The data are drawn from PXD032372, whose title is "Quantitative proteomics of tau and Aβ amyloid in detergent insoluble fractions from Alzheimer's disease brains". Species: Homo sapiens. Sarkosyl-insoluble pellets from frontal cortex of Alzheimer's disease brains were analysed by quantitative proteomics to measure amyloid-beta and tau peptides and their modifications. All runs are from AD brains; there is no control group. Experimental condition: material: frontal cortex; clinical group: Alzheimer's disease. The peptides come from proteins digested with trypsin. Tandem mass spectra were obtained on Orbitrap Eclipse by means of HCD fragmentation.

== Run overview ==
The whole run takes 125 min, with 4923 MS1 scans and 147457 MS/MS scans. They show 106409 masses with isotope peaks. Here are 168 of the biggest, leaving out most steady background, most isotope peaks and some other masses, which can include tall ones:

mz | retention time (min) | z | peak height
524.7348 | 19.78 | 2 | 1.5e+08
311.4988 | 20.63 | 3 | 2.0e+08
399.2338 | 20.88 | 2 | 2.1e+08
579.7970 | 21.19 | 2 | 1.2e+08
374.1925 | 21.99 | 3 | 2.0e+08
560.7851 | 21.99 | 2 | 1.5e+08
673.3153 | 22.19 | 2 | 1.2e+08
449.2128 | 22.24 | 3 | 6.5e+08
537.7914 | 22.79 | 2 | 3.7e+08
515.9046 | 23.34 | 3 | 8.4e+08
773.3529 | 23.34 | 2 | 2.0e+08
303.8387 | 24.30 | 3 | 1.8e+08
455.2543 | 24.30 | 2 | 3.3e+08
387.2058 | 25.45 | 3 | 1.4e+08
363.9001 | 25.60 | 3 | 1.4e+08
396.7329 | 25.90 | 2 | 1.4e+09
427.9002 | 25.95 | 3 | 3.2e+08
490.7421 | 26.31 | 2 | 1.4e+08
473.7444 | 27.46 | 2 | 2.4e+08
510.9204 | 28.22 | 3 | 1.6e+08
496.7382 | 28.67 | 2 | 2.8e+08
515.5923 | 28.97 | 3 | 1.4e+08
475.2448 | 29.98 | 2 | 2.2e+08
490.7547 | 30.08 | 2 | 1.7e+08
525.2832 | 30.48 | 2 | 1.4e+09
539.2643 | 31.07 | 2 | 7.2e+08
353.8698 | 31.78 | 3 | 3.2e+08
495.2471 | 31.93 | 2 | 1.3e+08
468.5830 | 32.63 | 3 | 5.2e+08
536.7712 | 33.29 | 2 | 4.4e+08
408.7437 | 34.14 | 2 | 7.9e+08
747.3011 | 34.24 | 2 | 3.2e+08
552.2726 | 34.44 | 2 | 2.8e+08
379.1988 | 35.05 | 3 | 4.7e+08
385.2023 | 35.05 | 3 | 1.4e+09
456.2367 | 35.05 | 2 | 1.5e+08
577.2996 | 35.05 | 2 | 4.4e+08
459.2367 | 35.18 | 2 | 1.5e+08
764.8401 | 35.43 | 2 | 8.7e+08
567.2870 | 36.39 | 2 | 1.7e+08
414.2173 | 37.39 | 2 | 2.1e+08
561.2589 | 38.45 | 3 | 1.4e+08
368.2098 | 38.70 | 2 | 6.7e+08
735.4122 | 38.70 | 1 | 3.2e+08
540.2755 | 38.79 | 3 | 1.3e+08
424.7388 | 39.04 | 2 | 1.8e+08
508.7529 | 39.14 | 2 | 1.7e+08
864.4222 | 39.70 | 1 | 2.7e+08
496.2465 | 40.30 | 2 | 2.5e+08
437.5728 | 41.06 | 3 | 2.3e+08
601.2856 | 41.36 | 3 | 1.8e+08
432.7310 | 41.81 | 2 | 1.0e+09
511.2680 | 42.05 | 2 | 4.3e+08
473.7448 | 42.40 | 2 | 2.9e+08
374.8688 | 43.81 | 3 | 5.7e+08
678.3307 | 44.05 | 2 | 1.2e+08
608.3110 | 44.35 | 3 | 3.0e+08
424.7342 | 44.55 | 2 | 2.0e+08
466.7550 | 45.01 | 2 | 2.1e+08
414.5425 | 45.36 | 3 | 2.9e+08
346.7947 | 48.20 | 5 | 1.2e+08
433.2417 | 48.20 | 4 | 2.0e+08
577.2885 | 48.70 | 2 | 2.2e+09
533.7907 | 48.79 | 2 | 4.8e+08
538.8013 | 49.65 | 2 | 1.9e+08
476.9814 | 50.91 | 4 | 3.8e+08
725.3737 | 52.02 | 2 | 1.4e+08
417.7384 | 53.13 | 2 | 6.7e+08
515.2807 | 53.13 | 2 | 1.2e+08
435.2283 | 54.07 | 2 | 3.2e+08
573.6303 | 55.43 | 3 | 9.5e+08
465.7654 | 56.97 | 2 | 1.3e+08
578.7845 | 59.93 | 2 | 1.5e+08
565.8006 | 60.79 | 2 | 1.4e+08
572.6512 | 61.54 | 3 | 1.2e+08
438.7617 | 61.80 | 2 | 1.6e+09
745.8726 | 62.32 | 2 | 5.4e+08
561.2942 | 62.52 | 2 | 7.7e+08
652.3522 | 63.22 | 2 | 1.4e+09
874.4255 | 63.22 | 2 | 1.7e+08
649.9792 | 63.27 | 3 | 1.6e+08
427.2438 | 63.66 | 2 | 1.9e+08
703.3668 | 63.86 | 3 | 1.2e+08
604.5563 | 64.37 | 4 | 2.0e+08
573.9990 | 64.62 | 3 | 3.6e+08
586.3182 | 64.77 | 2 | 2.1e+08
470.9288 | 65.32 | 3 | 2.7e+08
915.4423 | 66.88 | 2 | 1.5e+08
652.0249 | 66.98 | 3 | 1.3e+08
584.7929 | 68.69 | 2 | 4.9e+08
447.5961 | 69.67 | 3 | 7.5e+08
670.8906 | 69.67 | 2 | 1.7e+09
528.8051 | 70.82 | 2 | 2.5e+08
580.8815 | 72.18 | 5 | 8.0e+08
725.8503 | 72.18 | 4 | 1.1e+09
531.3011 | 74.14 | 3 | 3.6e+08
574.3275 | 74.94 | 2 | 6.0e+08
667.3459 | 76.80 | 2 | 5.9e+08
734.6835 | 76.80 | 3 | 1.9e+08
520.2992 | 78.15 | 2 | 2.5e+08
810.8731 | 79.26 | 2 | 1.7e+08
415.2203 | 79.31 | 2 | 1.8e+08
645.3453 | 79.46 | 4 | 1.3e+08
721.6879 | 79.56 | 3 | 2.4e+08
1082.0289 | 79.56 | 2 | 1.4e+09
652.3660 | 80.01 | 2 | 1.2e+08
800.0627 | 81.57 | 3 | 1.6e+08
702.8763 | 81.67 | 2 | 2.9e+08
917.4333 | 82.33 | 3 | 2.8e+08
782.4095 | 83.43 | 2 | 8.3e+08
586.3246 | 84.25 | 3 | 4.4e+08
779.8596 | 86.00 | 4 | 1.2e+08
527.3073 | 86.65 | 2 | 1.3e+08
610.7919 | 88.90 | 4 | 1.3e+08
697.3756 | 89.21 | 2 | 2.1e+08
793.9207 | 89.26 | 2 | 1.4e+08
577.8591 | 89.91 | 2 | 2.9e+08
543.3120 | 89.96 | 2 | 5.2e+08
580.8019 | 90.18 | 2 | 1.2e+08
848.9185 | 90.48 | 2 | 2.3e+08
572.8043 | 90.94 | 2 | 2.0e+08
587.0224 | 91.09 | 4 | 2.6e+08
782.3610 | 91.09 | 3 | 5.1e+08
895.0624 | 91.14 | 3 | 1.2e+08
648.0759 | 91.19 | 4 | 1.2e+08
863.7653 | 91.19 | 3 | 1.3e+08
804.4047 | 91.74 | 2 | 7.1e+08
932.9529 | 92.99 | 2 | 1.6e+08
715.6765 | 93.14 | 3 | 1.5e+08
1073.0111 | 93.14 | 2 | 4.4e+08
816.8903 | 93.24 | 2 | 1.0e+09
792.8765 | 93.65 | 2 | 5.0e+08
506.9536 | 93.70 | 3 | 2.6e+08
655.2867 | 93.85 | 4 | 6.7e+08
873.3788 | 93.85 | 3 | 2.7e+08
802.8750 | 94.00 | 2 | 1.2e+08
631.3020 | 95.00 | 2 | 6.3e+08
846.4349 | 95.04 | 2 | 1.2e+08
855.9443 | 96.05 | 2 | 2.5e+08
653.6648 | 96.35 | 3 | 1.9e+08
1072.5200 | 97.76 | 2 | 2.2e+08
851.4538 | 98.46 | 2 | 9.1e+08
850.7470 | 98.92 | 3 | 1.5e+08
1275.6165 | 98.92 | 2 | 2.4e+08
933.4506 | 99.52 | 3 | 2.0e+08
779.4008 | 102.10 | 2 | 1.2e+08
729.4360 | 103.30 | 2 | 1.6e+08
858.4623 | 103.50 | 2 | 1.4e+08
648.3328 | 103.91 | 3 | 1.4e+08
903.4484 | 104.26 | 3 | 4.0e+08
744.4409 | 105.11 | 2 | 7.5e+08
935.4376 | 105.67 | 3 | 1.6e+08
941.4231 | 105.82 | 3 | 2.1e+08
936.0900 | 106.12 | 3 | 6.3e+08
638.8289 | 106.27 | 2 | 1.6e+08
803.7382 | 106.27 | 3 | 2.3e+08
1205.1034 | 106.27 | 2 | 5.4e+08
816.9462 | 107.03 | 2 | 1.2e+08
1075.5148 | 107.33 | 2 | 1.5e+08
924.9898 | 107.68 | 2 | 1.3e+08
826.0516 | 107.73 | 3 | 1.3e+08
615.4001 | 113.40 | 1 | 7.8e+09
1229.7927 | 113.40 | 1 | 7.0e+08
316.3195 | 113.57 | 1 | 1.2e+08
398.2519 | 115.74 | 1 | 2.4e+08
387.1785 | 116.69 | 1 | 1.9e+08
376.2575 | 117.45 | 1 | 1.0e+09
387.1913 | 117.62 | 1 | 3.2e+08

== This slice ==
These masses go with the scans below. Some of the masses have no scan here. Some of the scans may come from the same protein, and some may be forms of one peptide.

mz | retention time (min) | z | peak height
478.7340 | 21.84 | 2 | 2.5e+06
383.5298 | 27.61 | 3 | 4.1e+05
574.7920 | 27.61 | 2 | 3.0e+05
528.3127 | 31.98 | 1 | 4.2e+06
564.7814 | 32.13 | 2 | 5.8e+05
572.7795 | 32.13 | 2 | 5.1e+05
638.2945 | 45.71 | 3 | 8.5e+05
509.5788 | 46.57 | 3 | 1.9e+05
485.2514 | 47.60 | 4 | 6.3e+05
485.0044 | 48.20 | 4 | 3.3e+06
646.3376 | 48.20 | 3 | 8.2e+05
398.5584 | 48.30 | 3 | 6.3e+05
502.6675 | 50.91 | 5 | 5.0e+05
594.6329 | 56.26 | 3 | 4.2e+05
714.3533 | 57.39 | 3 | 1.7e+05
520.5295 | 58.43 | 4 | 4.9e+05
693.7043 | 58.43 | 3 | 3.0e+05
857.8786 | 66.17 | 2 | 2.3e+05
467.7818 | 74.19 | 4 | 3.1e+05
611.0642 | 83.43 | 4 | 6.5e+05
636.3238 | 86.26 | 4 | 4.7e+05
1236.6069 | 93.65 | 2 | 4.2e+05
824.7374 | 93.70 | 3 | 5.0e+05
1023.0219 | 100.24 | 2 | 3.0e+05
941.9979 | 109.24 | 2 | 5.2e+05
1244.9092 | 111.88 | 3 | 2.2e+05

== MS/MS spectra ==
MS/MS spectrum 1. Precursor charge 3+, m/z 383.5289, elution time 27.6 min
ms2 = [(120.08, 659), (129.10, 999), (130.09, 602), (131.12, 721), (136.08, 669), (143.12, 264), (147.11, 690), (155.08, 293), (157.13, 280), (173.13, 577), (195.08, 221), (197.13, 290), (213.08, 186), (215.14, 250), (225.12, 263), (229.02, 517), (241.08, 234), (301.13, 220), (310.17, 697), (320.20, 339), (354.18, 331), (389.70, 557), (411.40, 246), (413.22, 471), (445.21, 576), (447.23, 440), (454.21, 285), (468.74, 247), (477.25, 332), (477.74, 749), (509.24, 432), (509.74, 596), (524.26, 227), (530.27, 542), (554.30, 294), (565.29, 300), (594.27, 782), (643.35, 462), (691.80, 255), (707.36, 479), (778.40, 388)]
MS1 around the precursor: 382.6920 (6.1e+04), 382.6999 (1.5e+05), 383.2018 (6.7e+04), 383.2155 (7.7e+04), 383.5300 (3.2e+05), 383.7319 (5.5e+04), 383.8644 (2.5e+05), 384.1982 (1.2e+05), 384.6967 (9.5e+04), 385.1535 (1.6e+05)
Leading candidate: LQEALM(ox)HYK
Match probability: 0.99
Fragment matches: 129.10 y1-H2O, 130.09 y1-NH3, 136.08 imm(Y), 147.11 y1, 225.12 b2-NH3, 301.13 int(HY), 310.17 y2, 354.18 y5++, 389.70 y6++, 445.21 y7-H2O++, 447.23 y3, 454.21 y7++, 509.24 y8-H2O++, 509.74 y8-NH3++, 530.27 y4-CH4SO, 594.27 y4, 643.35 y5-CH4SO, 707.36 y5, 778.40 y6

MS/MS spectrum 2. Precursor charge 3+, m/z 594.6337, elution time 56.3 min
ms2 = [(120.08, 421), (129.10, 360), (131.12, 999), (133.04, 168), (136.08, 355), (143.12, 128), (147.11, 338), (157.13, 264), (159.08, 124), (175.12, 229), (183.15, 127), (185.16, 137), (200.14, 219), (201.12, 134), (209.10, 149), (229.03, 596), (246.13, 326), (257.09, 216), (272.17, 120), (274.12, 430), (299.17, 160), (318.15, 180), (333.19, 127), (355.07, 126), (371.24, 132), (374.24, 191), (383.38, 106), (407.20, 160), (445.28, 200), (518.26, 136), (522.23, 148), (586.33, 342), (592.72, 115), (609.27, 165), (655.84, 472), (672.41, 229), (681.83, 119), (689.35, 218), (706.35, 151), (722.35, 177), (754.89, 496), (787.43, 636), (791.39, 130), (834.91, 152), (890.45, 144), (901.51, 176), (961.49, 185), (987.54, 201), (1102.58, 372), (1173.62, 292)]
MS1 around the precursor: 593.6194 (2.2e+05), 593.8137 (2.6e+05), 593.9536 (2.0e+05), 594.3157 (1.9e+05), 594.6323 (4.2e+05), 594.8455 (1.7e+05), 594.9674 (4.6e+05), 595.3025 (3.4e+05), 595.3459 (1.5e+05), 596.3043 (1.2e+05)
Leading candidate: LC(cam)PTHADSLN(deam)NLANIK
Match probability: 0.95
Fragment matches: 129.10 y1-H2O, 133.04 imm(C(cam)), 147.11 y1, 246.13 a2, 274.12 b2, 374.24 y3, 407.20 int(PTHA), 445.28 y4, 609.27 b5, 655.84 y12++, 672.41 y6, 706.35 y13++, 754.89 y14++, 787.43 y7, 834.91 y15++, 987.54 y9, 1102.58 y10, 1173.62 y11

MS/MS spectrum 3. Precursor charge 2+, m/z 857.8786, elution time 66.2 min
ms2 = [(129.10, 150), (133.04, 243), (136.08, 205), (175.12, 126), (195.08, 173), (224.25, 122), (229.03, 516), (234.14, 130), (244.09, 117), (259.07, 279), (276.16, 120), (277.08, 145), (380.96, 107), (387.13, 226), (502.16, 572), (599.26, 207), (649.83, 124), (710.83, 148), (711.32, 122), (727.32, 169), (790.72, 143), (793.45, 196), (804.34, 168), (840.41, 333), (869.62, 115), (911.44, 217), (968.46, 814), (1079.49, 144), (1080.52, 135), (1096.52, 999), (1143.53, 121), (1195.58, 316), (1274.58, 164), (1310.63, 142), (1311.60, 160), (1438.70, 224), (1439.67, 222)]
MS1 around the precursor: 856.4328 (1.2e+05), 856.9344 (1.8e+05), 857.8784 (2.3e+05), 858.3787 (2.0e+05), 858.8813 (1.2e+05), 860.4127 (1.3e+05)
Leading candidate: EM(ox)QDVQGALQC(cam)YTR
Match probability: 0.99
Fragment matches: 133.04 imm(C(cam)), 136.08 imm(Y), 175.12 y1, 244.09 int(QD), 259.07 b2-H2O, 276.16 y2, 277.08 b2, 387.13 b3-H2O, 502.16 b4-H2O, 599.26 y4, 710.83 y12-H2O++, 711.32 y12-NH3++, 727.32 y5, 840.41 y6, 911.44 y7, 968.46 y8, 1079.49 y9-NH3, 1096.52 y9, 1195.58 y10, 1310.63 y11

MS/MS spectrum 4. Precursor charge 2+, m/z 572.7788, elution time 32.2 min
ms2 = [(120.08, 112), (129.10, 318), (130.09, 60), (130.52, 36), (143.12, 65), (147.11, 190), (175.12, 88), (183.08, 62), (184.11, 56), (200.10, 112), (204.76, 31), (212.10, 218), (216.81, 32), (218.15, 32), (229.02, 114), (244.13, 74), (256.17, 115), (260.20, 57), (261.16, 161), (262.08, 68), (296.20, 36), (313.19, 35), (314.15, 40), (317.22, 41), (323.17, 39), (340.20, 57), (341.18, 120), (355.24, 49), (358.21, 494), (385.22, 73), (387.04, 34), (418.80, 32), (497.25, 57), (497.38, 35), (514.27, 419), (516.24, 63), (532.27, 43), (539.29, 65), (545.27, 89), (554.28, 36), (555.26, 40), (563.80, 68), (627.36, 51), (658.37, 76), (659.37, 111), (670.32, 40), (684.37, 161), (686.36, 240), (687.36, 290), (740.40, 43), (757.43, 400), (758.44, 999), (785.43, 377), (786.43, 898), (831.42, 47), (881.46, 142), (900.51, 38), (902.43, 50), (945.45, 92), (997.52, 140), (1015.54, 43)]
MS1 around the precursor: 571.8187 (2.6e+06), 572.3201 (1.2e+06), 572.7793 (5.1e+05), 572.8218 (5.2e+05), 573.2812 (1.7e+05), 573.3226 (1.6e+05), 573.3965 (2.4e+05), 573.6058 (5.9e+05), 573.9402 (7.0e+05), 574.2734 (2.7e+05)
Leading candidate: AQNM(ox)GLPQNR
Match probability: 0.90
Fragment matches: 175.12 y1, 183.08 b2-NH3, 200.10 b2, 314.15 b3, 497.25 y4-NH3, 514.27 y4, 627.36 y5, 684.37 y6, 831.42 y7, 881.46 y8-CH4SO, 945.45 y8

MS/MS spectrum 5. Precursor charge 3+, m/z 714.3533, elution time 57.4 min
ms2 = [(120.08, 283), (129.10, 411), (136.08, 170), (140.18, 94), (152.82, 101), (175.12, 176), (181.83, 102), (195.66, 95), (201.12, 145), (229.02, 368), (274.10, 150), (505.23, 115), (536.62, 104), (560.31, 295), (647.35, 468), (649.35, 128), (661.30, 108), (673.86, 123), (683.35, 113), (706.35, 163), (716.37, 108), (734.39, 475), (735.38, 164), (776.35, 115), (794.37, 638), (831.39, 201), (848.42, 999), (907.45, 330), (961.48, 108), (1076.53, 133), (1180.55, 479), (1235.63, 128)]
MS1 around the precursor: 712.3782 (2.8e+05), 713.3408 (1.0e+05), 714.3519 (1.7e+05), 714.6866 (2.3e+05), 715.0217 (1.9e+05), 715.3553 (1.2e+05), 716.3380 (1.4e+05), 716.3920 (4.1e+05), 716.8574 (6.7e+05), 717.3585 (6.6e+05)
Leading candidate: KQSESSFITGDINSSASLNR
Match probability: 0.90
Fragment matches: 120.08 b2-H2O++, 175.12 y1, 201.12 int(SL), 274.10 int(TGD), 560.31 y5, 647.35 y6, 716.37 y7-H2O, 734.39 y7, 776.35 b7-H2O, 794.37 b7, 831.39 y8-NH3, 848.42 y8, 907.45 b8, 1076.53 y10, 1180.55 b11

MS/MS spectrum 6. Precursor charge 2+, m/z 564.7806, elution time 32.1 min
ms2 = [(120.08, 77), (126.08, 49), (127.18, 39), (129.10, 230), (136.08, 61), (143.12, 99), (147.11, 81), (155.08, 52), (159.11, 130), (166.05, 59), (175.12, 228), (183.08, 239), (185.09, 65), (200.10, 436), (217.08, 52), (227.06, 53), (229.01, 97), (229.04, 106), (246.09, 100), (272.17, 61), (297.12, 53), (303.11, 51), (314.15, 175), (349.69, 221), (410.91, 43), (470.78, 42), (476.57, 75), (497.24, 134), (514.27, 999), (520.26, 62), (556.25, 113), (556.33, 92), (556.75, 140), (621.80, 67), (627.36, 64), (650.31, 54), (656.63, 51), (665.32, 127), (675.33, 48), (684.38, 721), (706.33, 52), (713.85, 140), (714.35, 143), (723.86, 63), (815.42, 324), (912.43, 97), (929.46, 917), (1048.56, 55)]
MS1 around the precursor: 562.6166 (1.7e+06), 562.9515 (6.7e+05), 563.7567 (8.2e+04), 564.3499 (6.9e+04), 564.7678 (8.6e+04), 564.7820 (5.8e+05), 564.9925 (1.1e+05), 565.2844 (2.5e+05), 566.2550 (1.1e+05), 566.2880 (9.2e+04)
Compared with scan 4, this peptide measures about 16.00 Da lighter. Recurring here: scan 4's b2, b3, y1, y4, y5 and y6. Moved by the same mass: scan 4's y7 to 815.42, y8 to 929.46.
Leading candidate: AQNMGLPQNR
Match probability: 0.99
Fragment matches: 175.12 y1, 183.08 b2-NH3, 200.10 b2, 246.09 int(NM), 297.12 b3-NH3, 303.11 int(NMG), 314.15 b3, 497.24 y4-NH3, 514.27 y4, 627.36 y5, 684.38 y6, 815.42 y7, 912.43 y8-NH3, 929.46 y8

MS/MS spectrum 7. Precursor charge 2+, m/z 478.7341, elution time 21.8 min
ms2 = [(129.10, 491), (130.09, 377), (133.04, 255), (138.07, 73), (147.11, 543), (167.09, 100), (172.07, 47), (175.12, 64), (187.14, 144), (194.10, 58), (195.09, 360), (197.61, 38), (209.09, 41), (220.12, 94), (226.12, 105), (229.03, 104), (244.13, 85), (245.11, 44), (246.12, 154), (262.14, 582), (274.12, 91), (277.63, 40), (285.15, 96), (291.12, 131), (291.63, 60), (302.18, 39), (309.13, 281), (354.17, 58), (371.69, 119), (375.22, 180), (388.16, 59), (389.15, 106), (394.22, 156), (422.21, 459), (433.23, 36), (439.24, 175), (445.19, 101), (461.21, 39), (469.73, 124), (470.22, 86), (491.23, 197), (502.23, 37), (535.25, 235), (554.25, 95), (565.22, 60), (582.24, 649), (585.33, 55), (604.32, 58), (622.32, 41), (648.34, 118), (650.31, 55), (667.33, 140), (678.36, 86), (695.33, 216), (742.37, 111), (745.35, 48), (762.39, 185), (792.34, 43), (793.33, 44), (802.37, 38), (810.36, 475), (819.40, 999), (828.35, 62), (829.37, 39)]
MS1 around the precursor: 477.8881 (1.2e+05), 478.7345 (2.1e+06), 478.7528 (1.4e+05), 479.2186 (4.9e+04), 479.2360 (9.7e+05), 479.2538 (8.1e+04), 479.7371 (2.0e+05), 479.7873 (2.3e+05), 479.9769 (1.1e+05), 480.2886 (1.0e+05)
Leading candidate: HGNLC(cam)LDK
Match probability: 0.99
Fragment matches: 129.10 y1-H2O, 130.09 y1-NH3, 133.04 imm(C(cam)), 147.11 y1, 167.09 a2, 172.07 int(GN), 195.09 b2, 244.13 y2-H2O, 245.11 y2-NH3, 262.14 y2, 274.12 int(LC(cam)), 285.15 int(GNL), 291.12 b3-H2O, 291.63 b5++, 309.13 b3, 375.22 y3, 388.16 int(NLC(cam)), 389.15 int(C(cam)LD), 394.22 a4, 422.21 b4, 445.19 int(GNLC(cam)), 469.73 precursor-H2O++, 470.22 precursor-NH3++, 502.23 int(LC(cam)LD), 535.25 y4, 554.25 a5, 565.22 b5-NH3, 582.24 b5, 648.34 y5, 667.33 a6, 695.33 b6, 745.35 y6-NH3, 762.39 y6, 792.34 b7-H2O, 793.33 b7-NH3, 802.37 y7-NH3, 810.36 b7, 819.40 y7

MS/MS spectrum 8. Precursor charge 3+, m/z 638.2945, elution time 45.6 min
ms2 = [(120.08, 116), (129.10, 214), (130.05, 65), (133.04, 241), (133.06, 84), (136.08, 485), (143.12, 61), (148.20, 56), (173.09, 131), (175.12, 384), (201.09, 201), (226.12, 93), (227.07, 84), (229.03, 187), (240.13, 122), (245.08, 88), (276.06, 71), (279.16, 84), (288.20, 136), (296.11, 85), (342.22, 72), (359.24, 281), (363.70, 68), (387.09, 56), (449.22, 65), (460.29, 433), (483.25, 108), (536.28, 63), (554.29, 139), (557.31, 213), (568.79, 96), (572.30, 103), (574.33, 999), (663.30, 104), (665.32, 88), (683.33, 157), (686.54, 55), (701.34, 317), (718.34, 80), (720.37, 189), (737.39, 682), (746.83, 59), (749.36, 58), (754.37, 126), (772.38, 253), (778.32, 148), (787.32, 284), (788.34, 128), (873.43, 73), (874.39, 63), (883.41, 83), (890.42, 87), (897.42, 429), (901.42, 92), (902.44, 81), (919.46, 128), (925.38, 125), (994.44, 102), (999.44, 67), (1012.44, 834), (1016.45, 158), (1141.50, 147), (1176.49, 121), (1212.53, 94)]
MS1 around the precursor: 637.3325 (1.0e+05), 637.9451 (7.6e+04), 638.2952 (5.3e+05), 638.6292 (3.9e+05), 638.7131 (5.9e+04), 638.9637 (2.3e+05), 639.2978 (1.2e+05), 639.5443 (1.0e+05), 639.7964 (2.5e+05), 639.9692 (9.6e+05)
Leading candidate: EKGSVAEAEDC(cam)YNTALR
Match probability: 0.99
Fragment matches: 133.04 imm(C(cam)), 136.08 imm(Y), 173.09 int(TA), 175.12 y1, 201.09 int(AE), 227.07 int(ED-H2O), 240.13 b2-H2O, 245.08 int(ED), 276.06 int(DC(cam)), 279.16 y5-NH3++, 288.20 y2, 342.22 y3-NH3, 359.24 y3, 449.22 y7++, 460.29 y4, 483.25 b5-H2O, 554.29 b6-H2O, 557.31 y5-NH3, 572.30 b6, 574.33 y5, 683.33 b7-H2O, 701.34 b7, 720.37 y6-NH3, 737.39 y6, 754.37 b8-H2O, 772.38 b8, 873.43 a9, 883.41 b9-H2O, 897.42 y7, 901.42 b9, 994.44 y8-H2O, 999.44 b10-NH3, 1012.44 y8, 1016.45 b10, 1141.50 y9, 1176.49 b11, 1212.53 y10

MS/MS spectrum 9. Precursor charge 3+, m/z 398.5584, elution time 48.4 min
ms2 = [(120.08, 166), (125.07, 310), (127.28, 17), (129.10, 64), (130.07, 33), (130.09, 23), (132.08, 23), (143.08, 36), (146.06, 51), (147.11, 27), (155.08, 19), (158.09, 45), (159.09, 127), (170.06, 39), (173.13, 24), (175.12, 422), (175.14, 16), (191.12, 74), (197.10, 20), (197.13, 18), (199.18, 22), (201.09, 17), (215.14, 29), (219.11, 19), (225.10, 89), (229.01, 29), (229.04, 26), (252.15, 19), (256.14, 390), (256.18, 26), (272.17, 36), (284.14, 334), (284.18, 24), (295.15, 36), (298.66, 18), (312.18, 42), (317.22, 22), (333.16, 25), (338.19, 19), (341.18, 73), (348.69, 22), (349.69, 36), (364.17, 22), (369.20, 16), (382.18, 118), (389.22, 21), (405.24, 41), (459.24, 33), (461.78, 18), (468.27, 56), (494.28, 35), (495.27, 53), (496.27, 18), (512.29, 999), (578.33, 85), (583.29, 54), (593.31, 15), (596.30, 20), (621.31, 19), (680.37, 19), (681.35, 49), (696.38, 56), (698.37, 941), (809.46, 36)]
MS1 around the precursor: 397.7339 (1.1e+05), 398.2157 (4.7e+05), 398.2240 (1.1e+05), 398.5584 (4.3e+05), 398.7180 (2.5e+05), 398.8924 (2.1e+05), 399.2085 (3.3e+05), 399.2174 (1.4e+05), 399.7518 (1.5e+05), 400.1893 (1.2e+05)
Leading candidate: AAELLLDHGVR
Match probability: 0.99
Fragment matches: 125.07 b2-H2O, 143.08 b2, 158.09 y1-NH3, 175.12 y1, 256.18 y2-H2O, 348.69 y6++, 405.24 y7++, 461.78 y8++, 468.27 y4, 583.29 y5, 696.38 y6, 809.46 y7

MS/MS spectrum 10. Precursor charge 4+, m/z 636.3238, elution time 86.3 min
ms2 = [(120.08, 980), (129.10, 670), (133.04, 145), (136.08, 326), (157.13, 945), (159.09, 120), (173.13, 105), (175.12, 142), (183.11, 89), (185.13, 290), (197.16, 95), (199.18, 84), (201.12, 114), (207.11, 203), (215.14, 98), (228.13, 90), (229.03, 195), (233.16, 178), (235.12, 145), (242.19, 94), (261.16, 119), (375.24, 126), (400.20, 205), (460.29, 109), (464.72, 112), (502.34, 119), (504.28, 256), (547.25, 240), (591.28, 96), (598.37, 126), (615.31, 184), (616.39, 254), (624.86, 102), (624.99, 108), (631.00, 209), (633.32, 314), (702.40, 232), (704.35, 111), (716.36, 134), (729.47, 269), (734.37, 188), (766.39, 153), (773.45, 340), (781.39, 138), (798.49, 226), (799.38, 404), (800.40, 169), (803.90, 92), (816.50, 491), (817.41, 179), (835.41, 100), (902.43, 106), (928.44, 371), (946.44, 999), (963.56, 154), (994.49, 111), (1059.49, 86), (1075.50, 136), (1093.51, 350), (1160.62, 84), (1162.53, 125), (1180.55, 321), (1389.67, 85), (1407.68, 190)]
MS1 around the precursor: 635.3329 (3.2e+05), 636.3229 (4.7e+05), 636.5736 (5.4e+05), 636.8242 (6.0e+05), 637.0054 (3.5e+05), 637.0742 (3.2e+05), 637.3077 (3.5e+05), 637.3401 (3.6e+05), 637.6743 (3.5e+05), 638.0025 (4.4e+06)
Leading candidate: AIELQPHFPDAYC(cam)NLANALKEK
Match probability: 0.90
Fragment matches: 120.08 imm(F), 129.10 y1-H2O, 133.04 imm(C(cam)), 136.08 imm(Y), 157.13 a2, 185.13 b2, 773.45 y7, 803.90 y14++, 994.49 y17++, 1160.62 y10

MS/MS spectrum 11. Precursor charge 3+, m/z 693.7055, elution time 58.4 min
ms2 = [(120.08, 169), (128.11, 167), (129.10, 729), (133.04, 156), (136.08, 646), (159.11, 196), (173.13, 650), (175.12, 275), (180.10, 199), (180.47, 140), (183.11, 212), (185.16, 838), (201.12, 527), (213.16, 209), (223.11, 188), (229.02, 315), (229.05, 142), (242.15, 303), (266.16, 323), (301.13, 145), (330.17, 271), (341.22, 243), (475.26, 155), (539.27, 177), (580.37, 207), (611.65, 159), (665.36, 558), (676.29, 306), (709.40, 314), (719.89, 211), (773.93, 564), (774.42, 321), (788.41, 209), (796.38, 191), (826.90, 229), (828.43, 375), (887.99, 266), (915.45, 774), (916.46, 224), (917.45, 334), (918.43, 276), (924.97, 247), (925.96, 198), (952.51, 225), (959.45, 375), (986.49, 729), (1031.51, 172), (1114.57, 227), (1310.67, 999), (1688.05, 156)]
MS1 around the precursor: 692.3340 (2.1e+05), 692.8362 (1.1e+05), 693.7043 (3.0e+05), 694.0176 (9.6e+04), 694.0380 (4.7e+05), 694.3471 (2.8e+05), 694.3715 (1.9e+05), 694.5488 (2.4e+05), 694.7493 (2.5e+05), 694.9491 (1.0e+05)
Leading candidate: VLQYHKPVQASYFETLR
Match probability: 0.99
Fragment matches: 120.08 imm(F), 136.08 imm(Y), 175.12 y1, 185.16 a2, 213.16 b2, 242.15 int(LQ), 266.16 int(HK), 301.13 int(YH), 341.22 b3, 665.36 y5, 719.89 y12++, 788.41 y13++, 828.43 y6, 924.97 y15-H2O++, 986.49 y8, 1310.67 y11

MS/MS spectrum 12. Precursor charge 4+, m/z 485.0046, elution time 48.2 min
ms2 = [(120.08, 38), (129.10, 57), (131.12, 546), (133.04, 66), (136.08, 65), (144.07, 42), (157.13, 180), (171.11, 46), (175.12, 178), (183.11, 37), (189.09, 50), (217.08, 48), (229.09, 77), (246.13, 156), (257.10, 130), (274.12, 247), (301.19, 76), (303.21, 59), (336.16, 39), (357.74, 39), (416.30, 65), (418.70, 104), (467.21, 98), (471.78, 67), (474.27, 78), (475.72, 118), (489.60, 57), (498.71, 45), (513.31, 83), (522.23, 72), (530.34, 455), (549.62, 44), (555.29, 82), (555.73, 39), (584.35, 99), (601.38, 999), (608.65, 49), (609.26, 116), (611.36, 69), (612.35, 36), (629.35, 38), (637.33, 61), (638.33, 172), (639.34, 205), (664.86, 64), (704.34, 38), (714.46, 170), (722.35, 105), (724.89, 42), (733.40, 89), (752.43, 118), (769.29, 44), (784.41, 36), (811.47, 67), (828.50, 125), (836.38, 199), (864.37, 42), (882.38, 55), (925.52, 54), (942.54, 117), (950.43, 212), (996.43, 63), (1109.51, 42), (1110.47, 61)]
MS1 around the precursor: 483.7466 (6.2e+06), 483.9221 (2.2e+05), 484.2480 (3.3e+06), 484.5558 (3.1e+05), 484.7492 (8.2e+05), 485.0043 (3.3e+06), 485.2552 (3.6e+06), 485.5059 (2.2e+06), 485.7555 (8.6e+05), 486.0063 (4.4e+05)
Compared with scan 2, this peptide measures about 155.11 Da heavier. Shared peaks include scan 2's b2. Shifted by that mass, divided by the ion's charge: scan 2's y7 to 942.54 (y8 here), y12++ to 733.40 (y13++ here).
Leading candidate: LC(cam)PTHADSLNNLANIKR
Match probability: 0.99
Fragment matches: 133.04 imm(C(cam)), 175.12 y1, 229.09 int(NN), 246.13 a2, 274.12 b2, 301.19 y5++, 303.21 y2, 357.74 y6++, 416.30 y3, 471.78 y8++, 513.31 y4-NH3, 522.23 int(PTHAD), 530.34 y4, 555.29 y15+++, 584.35 y5-NH3, 601.38 y5, 608.65 y16+++, 629.35 y11++, 664.86 y12++, 704.34 b13++, 714.46 y6, 724.89 y13-NH3++, 733.40 y13++, 811.47 y7-NH3, 828.50 y7, 864.37 b8-H2O, 882.38 b8, 925.52 y8-NH3, 942.54 y8, 1109.51 b10

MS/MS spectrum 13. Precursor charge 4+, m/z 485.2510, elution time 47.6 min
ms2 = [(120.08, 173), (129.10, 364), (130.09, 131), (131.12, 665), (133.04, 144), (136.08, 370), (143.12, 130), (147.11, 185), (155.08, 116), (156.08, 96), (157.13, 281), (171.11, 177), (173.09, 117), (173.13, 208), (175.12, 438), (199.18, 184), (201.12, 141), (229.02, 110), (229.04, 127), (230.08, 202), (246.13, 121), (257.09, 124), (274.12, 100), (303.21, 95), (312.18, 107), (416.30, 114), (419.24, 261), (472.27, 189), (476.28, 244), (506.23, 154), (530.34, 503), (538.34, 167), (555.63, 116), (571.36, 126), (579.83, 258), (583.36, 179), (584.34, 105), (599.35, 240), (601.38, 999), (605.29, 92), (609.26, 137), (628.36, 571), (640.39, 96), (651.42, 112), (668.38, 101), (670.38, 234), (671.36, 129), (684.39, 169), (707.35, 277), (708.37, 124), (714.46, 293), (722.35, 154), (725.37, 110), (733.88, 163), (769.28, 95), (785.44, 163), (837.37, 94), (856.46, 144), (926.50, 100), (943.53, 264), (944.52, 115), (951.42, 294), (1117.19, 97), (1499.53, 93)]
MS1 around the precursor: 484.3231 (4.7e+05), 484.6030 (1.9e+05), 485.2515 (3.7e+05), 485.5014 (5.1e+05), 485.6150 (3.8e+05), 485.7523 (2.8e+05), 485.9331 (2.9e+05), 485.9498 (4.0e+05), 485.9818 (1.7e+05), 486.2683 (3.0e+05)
Compared with scan 12, this peptide measures about 0.99 Da heavier. Shared peaks include scan 12's b2, y1, y2, y3, y4, y5 and y6. Shifted by that mass, divided by the ion's charge: that scan's y8 to 943.53, y8++ to 472.27, y13++ to 733.88, y15+++ to 555.63.
Leading candidate: LC(cam)PTHADSLNN(deam)LANIKR
Match probability: 0.50
Other contenders: LC(cam)PTHADSLN(deam)NLANIKR [0.50]
Fragment matches (top candidate): 133.04 imm(C(cam)), 175.12 y1, 246.13 a2, 274.12 b2, 303.21 y2, 416.30 y3, 472.27 y8++, 530.34 y4, 555.63 y15+++, 584.34 y5-NH3, 601.38 y5, 609.26 int(PTHADS), 714.46 y6, 725.37 y13-NH3++, 733.88 y13++, 926.50 y8-NH3, 943.53 y8

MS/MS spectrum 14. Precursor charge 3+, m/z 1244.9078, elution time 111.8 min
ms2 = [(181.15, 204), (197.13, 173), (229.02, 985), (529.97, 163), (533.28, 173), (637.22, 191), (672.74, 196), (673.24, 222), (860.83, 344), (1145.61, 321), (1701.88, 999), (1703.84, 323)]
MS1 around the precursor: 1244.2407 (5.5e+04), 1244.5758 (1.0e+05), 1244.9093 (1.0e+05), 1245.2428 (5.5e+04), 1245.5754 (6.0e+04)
Leading candidate: C(cam)PDGGDNADSSNTALNMPVIPMNTIAEAVIEMINR picked at isotope +2
Match probability: 0.40
Other contenders: C(cam)PDGGDNADSSNTALN(deam)MPVIPMNTIAEAVIEMINR picked at isotope +1 [0.05]; C(cam)PDGGDN(deam)ADSSNTALNMPVIPMNTIAEAVIEMINR picked at isotope +1 [0.05]; C(cam)PDGGDNADSSN(deam)TALNMPVIPMNTIAEAVIEMINR picked at isotope +1 [0.05]
Fragment matches (top candidate): 533.28 y4, 1145.61 y10, 1701.88 y15

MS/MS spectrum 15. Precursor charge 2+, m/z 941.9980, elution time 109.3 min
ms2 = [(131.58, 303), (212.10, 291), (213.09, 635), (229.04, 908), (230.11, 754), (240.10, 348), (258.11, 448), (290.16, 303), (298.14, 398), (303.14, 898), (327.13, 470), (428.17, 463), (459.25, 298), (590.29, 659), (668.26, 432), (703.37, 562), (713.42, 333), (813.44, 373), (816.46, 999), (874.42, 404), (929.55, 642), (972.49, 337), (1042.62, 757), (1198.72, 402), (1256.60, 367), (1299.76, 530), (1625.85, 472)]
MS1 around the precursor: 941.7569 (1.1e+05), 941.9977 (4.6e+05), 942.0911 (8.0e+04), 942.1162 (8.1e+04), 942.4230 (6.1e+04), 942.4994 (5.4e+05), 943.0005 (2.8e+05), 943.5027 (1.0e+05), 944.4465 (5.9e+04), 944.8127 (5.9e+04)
Leading candidate: QEPDNTGVLLLLSSIHF
Match probability: 0.99
Fragment matches: 213.09 int(PD), 230.11 a2, 240.10 b2-H2O, 258.11 b2, 303.14 y2, 327.13 int(PDN), 428.17 int(PDNT), 590.29 y5, 668.26 b6-NH3, 703.37 y6, 813.44 y15++, 816.46 y7, 929.55 y8, 1042.62 y9, 1198.72 y11, 1299.76 y12

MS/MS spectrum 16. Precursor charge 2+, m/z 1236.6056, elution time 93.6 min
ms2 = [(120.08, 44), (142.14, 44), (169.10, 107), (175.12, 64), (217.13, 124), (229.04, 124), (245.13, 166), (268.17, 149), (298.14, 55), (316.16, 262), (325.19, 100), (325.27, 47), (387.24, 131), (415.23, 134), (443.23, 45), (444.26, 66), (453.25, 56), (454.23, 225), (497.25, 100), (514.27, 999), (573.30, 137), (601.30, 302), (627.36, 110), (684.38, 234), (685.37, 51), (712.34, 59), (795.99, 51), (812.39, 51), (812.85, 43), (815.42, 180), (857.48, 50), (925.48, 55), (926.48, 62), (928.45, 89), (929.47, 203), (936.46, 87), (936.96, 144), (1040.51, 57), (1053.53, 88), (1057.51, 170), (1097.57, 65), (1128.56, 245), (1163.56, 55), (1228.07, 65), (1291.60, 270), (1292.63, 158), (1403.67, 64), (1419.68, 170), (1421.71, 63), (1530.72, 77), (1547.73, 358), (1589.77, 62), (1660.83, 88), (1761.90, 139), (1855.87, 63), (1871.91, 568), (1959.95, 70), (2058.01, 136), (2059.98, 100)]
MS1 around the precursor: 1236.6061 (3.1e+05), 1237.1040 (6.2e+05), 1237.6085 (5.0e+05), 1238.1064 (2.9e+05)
Compared with scan 6, this peptide measures about 1343.65 Da heavier. Recurring here: scan 6's y1, y4, y5, y6, y7 and y8.
Leading candidate: FPAVGEPNIQQYAQNMGLPQNR
Match probability: 0.99
Fragment matches: 120.08 imm(F), 169.10 int(PA), 175.12 y1, 217.13 a2, 245.13 b2, 268.17 int(PAV), 316.16 b3, 325.19 int(PNI), 387.24 a4, 415.23 b4, 454.23 int(EPNI), 497.25 y4-NH3, 514.27 y4, 573.30 a6, 601.30 b6, 627.36 y5, 684.38 y6, 812.39 b8, 815.42 y7, 925.48 b9, 926.48 b9 iso1, 929.47 y8, 936.46 y16++, 936.96 y16++ iso1, 1053.53 b10, 1057.51 y9, 1128.56 y10, 1163.56 b11-H2O, 1291.60 y11, 1419.68 y12, 1530.72 y13-NH3, 1547.73 y13, 1660.83 y14, 1871.91 y16, 2058.01 y18

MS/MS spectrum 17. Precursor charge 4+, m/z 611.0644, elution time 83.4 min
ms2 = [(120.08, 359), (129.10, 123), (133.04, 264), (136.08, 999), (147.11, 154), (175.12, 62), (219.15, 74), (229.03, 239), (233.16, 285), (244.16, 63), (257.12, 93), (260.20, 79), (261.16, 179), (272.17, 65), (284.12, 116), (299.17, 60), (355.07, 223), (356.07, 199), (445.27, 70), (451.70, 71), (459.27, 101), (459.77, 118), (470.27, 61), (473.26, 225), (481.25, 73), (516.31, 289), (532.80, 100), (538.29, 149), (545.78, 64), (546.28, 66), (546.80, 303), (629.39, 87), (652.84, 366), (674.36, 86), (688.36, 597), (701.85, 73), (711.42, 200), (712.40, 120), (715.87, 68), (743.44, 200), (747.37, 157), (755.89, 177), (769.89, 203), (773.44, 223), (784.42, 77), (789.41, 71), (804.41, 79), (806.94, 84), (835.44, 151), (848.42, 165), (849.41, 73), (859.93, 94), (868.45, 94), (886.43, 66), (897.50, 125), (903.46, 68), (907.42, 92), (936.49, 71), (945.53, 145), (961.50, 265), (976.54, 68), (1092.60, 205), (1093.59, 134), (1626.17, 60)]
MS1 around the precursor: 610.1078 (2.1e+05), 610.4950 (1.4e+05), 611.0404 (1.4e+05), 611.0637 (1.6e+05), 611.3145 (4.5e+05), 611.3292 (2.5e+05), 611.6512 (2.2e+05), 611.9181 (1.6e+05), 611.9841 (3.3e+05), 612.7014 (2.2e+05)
Leading candidate: RAIELQPHFPDAYC(cam)NLANALK
Match probability: 0.99
Fragment matches: 120.08 imm(F), 129.10 y1-H2O, 133.04 imm(C(cam)), 136.08 imm(Y), 147.11 y1, 257.12 int(ANA), 260.20 y2, 284.12 int(PDA), 299.17 int(NLA), 445.27 y4, 470.27 b4, 473.26 b8++, 516.31 y5, 538.29 b9-NH3++, 546.80 b9++, 629.39 y6, 652.84 b11++, 688.36 b12++, 711.42 b6, 743.44 y7, 769.89 b13++, 886.43 y8-NH3, 903.46 y8, 945.53 b8, 1092.60 b9

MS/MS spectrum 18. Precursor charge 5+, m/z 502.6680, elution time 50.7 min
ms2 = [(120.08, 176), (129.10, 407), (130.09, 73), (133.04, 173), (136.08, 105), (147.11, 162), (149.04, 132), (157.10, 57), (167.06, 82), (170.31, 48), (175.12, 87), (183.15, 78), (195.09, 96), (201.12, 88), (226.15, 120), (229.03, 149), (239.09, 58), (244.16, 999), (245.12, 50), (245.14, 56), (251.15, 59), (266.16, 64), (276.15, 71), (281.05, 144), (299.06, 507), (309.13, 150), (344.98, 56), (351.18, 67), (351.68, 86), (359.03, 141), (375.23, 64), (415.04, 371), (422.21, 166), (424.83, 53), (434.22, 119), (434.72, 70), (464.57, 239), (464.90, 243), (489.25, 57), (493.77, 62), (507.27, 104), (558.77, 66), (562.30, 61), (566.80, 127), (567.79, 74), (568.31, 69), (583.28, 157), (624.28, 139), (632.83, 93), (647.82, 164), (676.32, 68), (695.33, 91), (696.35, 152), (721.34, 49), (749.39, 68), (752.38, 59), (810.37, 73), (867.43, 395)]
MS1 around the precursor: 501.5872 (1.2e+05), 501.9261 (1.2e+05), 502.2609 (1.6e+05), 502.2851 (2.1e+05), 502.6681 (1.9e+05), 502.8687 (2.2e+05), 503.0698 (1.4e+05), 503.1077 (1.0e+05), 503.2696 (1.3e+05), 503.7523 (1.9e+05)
Against scan 7, this peptide measures about 1552.85 Da heavier. Shared peaks include scan 7's b2, b3, b4, b6, b7 and y1.
Leading candidate: HGNLC(cam)LDKINVLHKPPYEHPK
Match probability: 0.99
Fragment matches: 129.10 y1-H2O, 130.09 y1-NH3, 133.04 imm(C(cam)), 136.08 imm(Y), 147.11 y1, 195.09 b2, 226.15 y2-H2O, 244.16 y2, 309.13 b3, 351.18 b9+++, 422.21 b4, 434.22 y7++, 566.80 y9++, 583.28 b10++, 632.83 b11++, 695.33 b6, 749.39 b13-NH3++, 752.38 y6-H2O, 810.37 b7, 867.43 y7

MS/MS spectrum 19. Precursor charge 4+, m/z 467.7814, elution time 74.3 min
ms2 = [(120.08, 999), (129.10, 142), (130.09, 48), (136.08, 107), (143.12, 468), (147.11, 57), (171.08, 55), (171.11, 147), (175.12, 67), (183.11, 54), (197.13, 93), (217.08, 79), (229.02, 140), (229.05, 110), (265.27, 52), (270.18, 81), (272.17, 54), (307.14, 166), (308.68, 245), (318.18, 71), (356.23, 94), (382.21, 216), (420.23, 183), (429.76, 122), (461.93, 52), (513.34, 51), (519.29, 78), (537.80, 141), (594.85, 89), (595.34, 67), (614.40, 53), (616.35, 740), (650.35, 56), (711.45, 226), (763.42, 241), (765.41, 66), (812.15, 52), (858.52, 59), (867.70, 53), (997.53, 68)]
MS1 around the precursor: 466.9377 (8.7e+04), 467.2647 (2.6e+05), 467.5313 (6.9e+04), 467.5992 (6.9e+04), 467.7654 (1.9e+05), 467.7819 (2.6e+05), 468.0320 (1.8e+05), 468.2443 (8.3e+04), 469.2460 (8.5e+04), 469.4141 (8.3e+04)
Leading candidate: LEKPVLLSEFPTKIPR picked at isotope +1
Match probability: 0.90
Fragment matches: 120.08 imm(F), 175.12 y1, 272.17 y2, 356.23 y6++, 429.76 y7++, 537.80 y9++, 614.40 y5, 711.45 y6, 858.52 y7

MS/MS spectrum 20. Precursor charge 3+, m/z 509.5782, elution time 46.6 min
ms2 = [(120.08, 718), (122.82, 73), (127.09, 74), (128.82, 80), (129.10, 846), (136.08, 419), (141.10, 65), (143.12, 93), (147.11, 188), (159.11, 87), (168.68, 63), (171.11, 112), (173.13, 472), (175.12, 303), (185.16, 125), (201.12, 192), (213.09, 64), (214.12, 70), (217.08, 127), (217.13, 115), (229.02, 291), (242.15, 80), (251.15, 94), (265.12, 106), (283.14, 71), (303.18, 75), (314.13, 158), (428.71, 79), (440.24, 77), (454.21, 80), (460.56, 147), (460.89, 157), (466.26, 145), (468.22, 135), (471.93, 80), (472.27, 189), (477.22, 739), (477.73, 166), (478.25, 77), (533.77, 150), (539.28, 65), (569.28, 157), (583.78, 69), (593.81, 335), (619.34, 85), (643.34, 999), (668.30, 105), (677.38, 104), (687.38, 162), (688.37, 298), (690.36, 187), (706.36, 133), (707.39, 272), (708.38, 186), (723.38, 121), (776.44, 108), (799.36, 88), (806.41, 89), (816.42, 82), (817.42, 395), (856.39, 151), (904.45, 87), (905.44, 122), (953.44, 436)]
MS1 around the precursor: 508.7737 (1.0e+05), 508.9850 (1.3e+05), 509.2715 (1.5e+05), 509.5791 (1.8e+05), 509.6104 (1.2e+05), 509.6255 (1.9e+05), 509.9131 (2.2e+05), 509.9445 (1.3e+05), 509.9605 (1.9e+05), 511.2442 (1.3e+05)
Leading candidate: FPTDLPGTEEHQR
Match probability: 0.99
Fragment matches: 120.08 imm(F), 175.12 y1, 217.13 a2, 303.18 y2, 314.13 int(PTD), 428.71 y7++, 440.24 y3, 460.56 y12+++, 460.89 y12+++ iso1, 468.22 y8-H2O++, 477.22 y8++, 533.77 y9++, 569.28 y4, 668.30 b12-NH3++, 799.36 y6, 856.39 y7, 953.44 y8

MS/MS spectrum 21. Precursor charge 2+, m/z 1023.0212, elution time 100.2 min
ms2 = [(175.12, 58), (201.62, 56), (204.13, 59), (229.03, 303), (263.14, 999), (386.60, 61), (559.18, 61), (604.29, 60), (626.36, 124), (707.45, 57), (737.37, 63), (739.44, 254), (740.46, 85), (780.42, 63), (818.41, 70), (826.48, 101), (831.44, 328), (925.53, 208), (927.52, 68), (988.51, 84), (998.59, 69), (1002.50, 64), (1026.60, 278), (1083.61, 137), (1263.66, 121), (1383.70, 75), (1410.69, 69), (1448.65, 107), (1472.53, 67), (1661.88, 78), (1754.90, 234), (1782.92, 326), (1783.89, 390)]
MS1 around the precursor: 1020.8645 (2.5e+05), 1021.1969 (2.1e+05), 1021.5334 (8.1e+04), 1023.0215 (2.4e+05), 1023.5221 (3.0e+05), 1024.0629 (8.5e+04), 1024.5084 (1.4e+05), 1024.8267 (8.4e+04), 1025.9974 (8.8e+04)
Leading candidate: GRAEVLISTVGPEDC(cam)VVPF
Match probability: 0.90
Fragment matches: 263.14 y2, 626.36 b6, 739.44 b7, 826.48 b8, 927.52 b9, 998.59 a10, 1026.60 b10, 1083.61 b11, 1754.90 a17, 1782.92 b17

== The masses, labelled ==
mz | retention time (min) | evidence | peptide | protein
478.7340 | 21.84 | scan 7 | HGNLC(cam)LDK | OGT
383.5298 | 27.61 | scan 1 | LQEALM(ox)HYK | OGT
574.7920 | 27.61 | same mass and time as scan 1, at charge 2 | LQEALM(ox)HYK | OGT
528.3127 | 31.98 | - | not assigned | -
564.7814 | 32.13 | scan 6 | AQNMGLPQNR | OGT
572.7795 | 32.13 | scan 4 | AQNM(ox)GLPQNR | OGT
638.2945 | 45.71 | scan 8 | EKGSVAEAEDC(cam)YNTALR | OGT
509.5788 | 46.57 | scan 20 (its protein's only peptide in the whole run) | FPTDLPGTEEHQR | KCNB2 (rests on one peptide)
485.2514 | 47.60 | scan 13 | LC(cam)PTHADSLNN(deam)LANIKR (site uncertain) | OGT
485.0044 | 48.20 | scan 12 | LC(cam)PTHADSLNNLANIKR | OGT
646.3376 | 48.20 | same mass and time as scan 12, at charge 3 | LC(cam)PTHADSLNNLANIKR | OGT
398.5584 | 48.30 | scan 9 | AAELLLDHGVR | PPP1R16B
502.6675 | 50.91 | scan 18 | HGNLC(cam)LDKINVLHKPPYEHPK | OGT
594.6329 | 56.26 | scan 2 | LC(cam)PTHADSLN(deam)NLANIK | OGT
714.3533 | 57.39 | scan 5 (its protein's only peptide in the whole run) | KQSESSFITGDINSSASLNR | ADGRL3 (rests on one peptide)
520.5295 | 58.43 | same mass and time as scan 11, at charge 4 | VLQYHKPVQASYFETLR | NUDT3
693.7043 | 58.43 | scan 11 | VLQYHKPVQASYFETLR | NUDT3
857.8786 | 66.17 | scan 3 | EM(ox)QDVQGALQC(cam)YTR | OGT
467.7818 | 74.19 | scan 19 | LEKPVLLSEFPTKIPR picked at isotope +1 | PPP1R16B
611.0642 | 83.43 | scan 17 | RAIELQPHFPDAYC(cam)NLANALK | OGT
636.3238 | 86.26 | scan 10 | AIELQPHFPDAYC(cam)NLANALKEK | OGT
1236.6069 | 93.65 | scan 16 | FPAVGEPNIQQYAQNMGLPQNR | OGT
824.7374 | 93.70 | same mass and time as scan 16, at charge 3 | FPAVGEPNIQQYAQNMGLPQNR | OGT
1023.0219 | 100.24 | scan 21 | GRAEVLISTVGPEDC(cam)VVPF | MARS1
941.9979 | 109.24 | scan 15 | QEPDNTGVLLLLSSIHF | OGT
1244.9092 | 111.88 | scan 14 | C(cam)PDGGDNADSSNTALNMPVIPMNTIAEAVIEMINR picked at isotope +2 (only a guess) | OGT, if the peptide is right

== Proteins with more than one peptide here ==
- Scans 1, 2, 3, 4, 6, 7, 8, 10, 12, 13, 15, 16, 17 and 18: 12 peptides of UDP-N-acetylglucosamine--peptide N-acetylglucosaminyltransferase 110 kDa subunit (OGT, O15294). These scans cover residues 50-66, 284-338, 377-385, 407-420, 527-547 and 878-899 of its 1046 residues. Scan 14 may belong here too.
- Scans 9 and 19: 2 peptides of Protein phosphatase 1 regulatory inhibitor subunit 16B (PPP1R16B, Q96T49). These scans cover residues 244-254 and 402-417 of its 567 residues.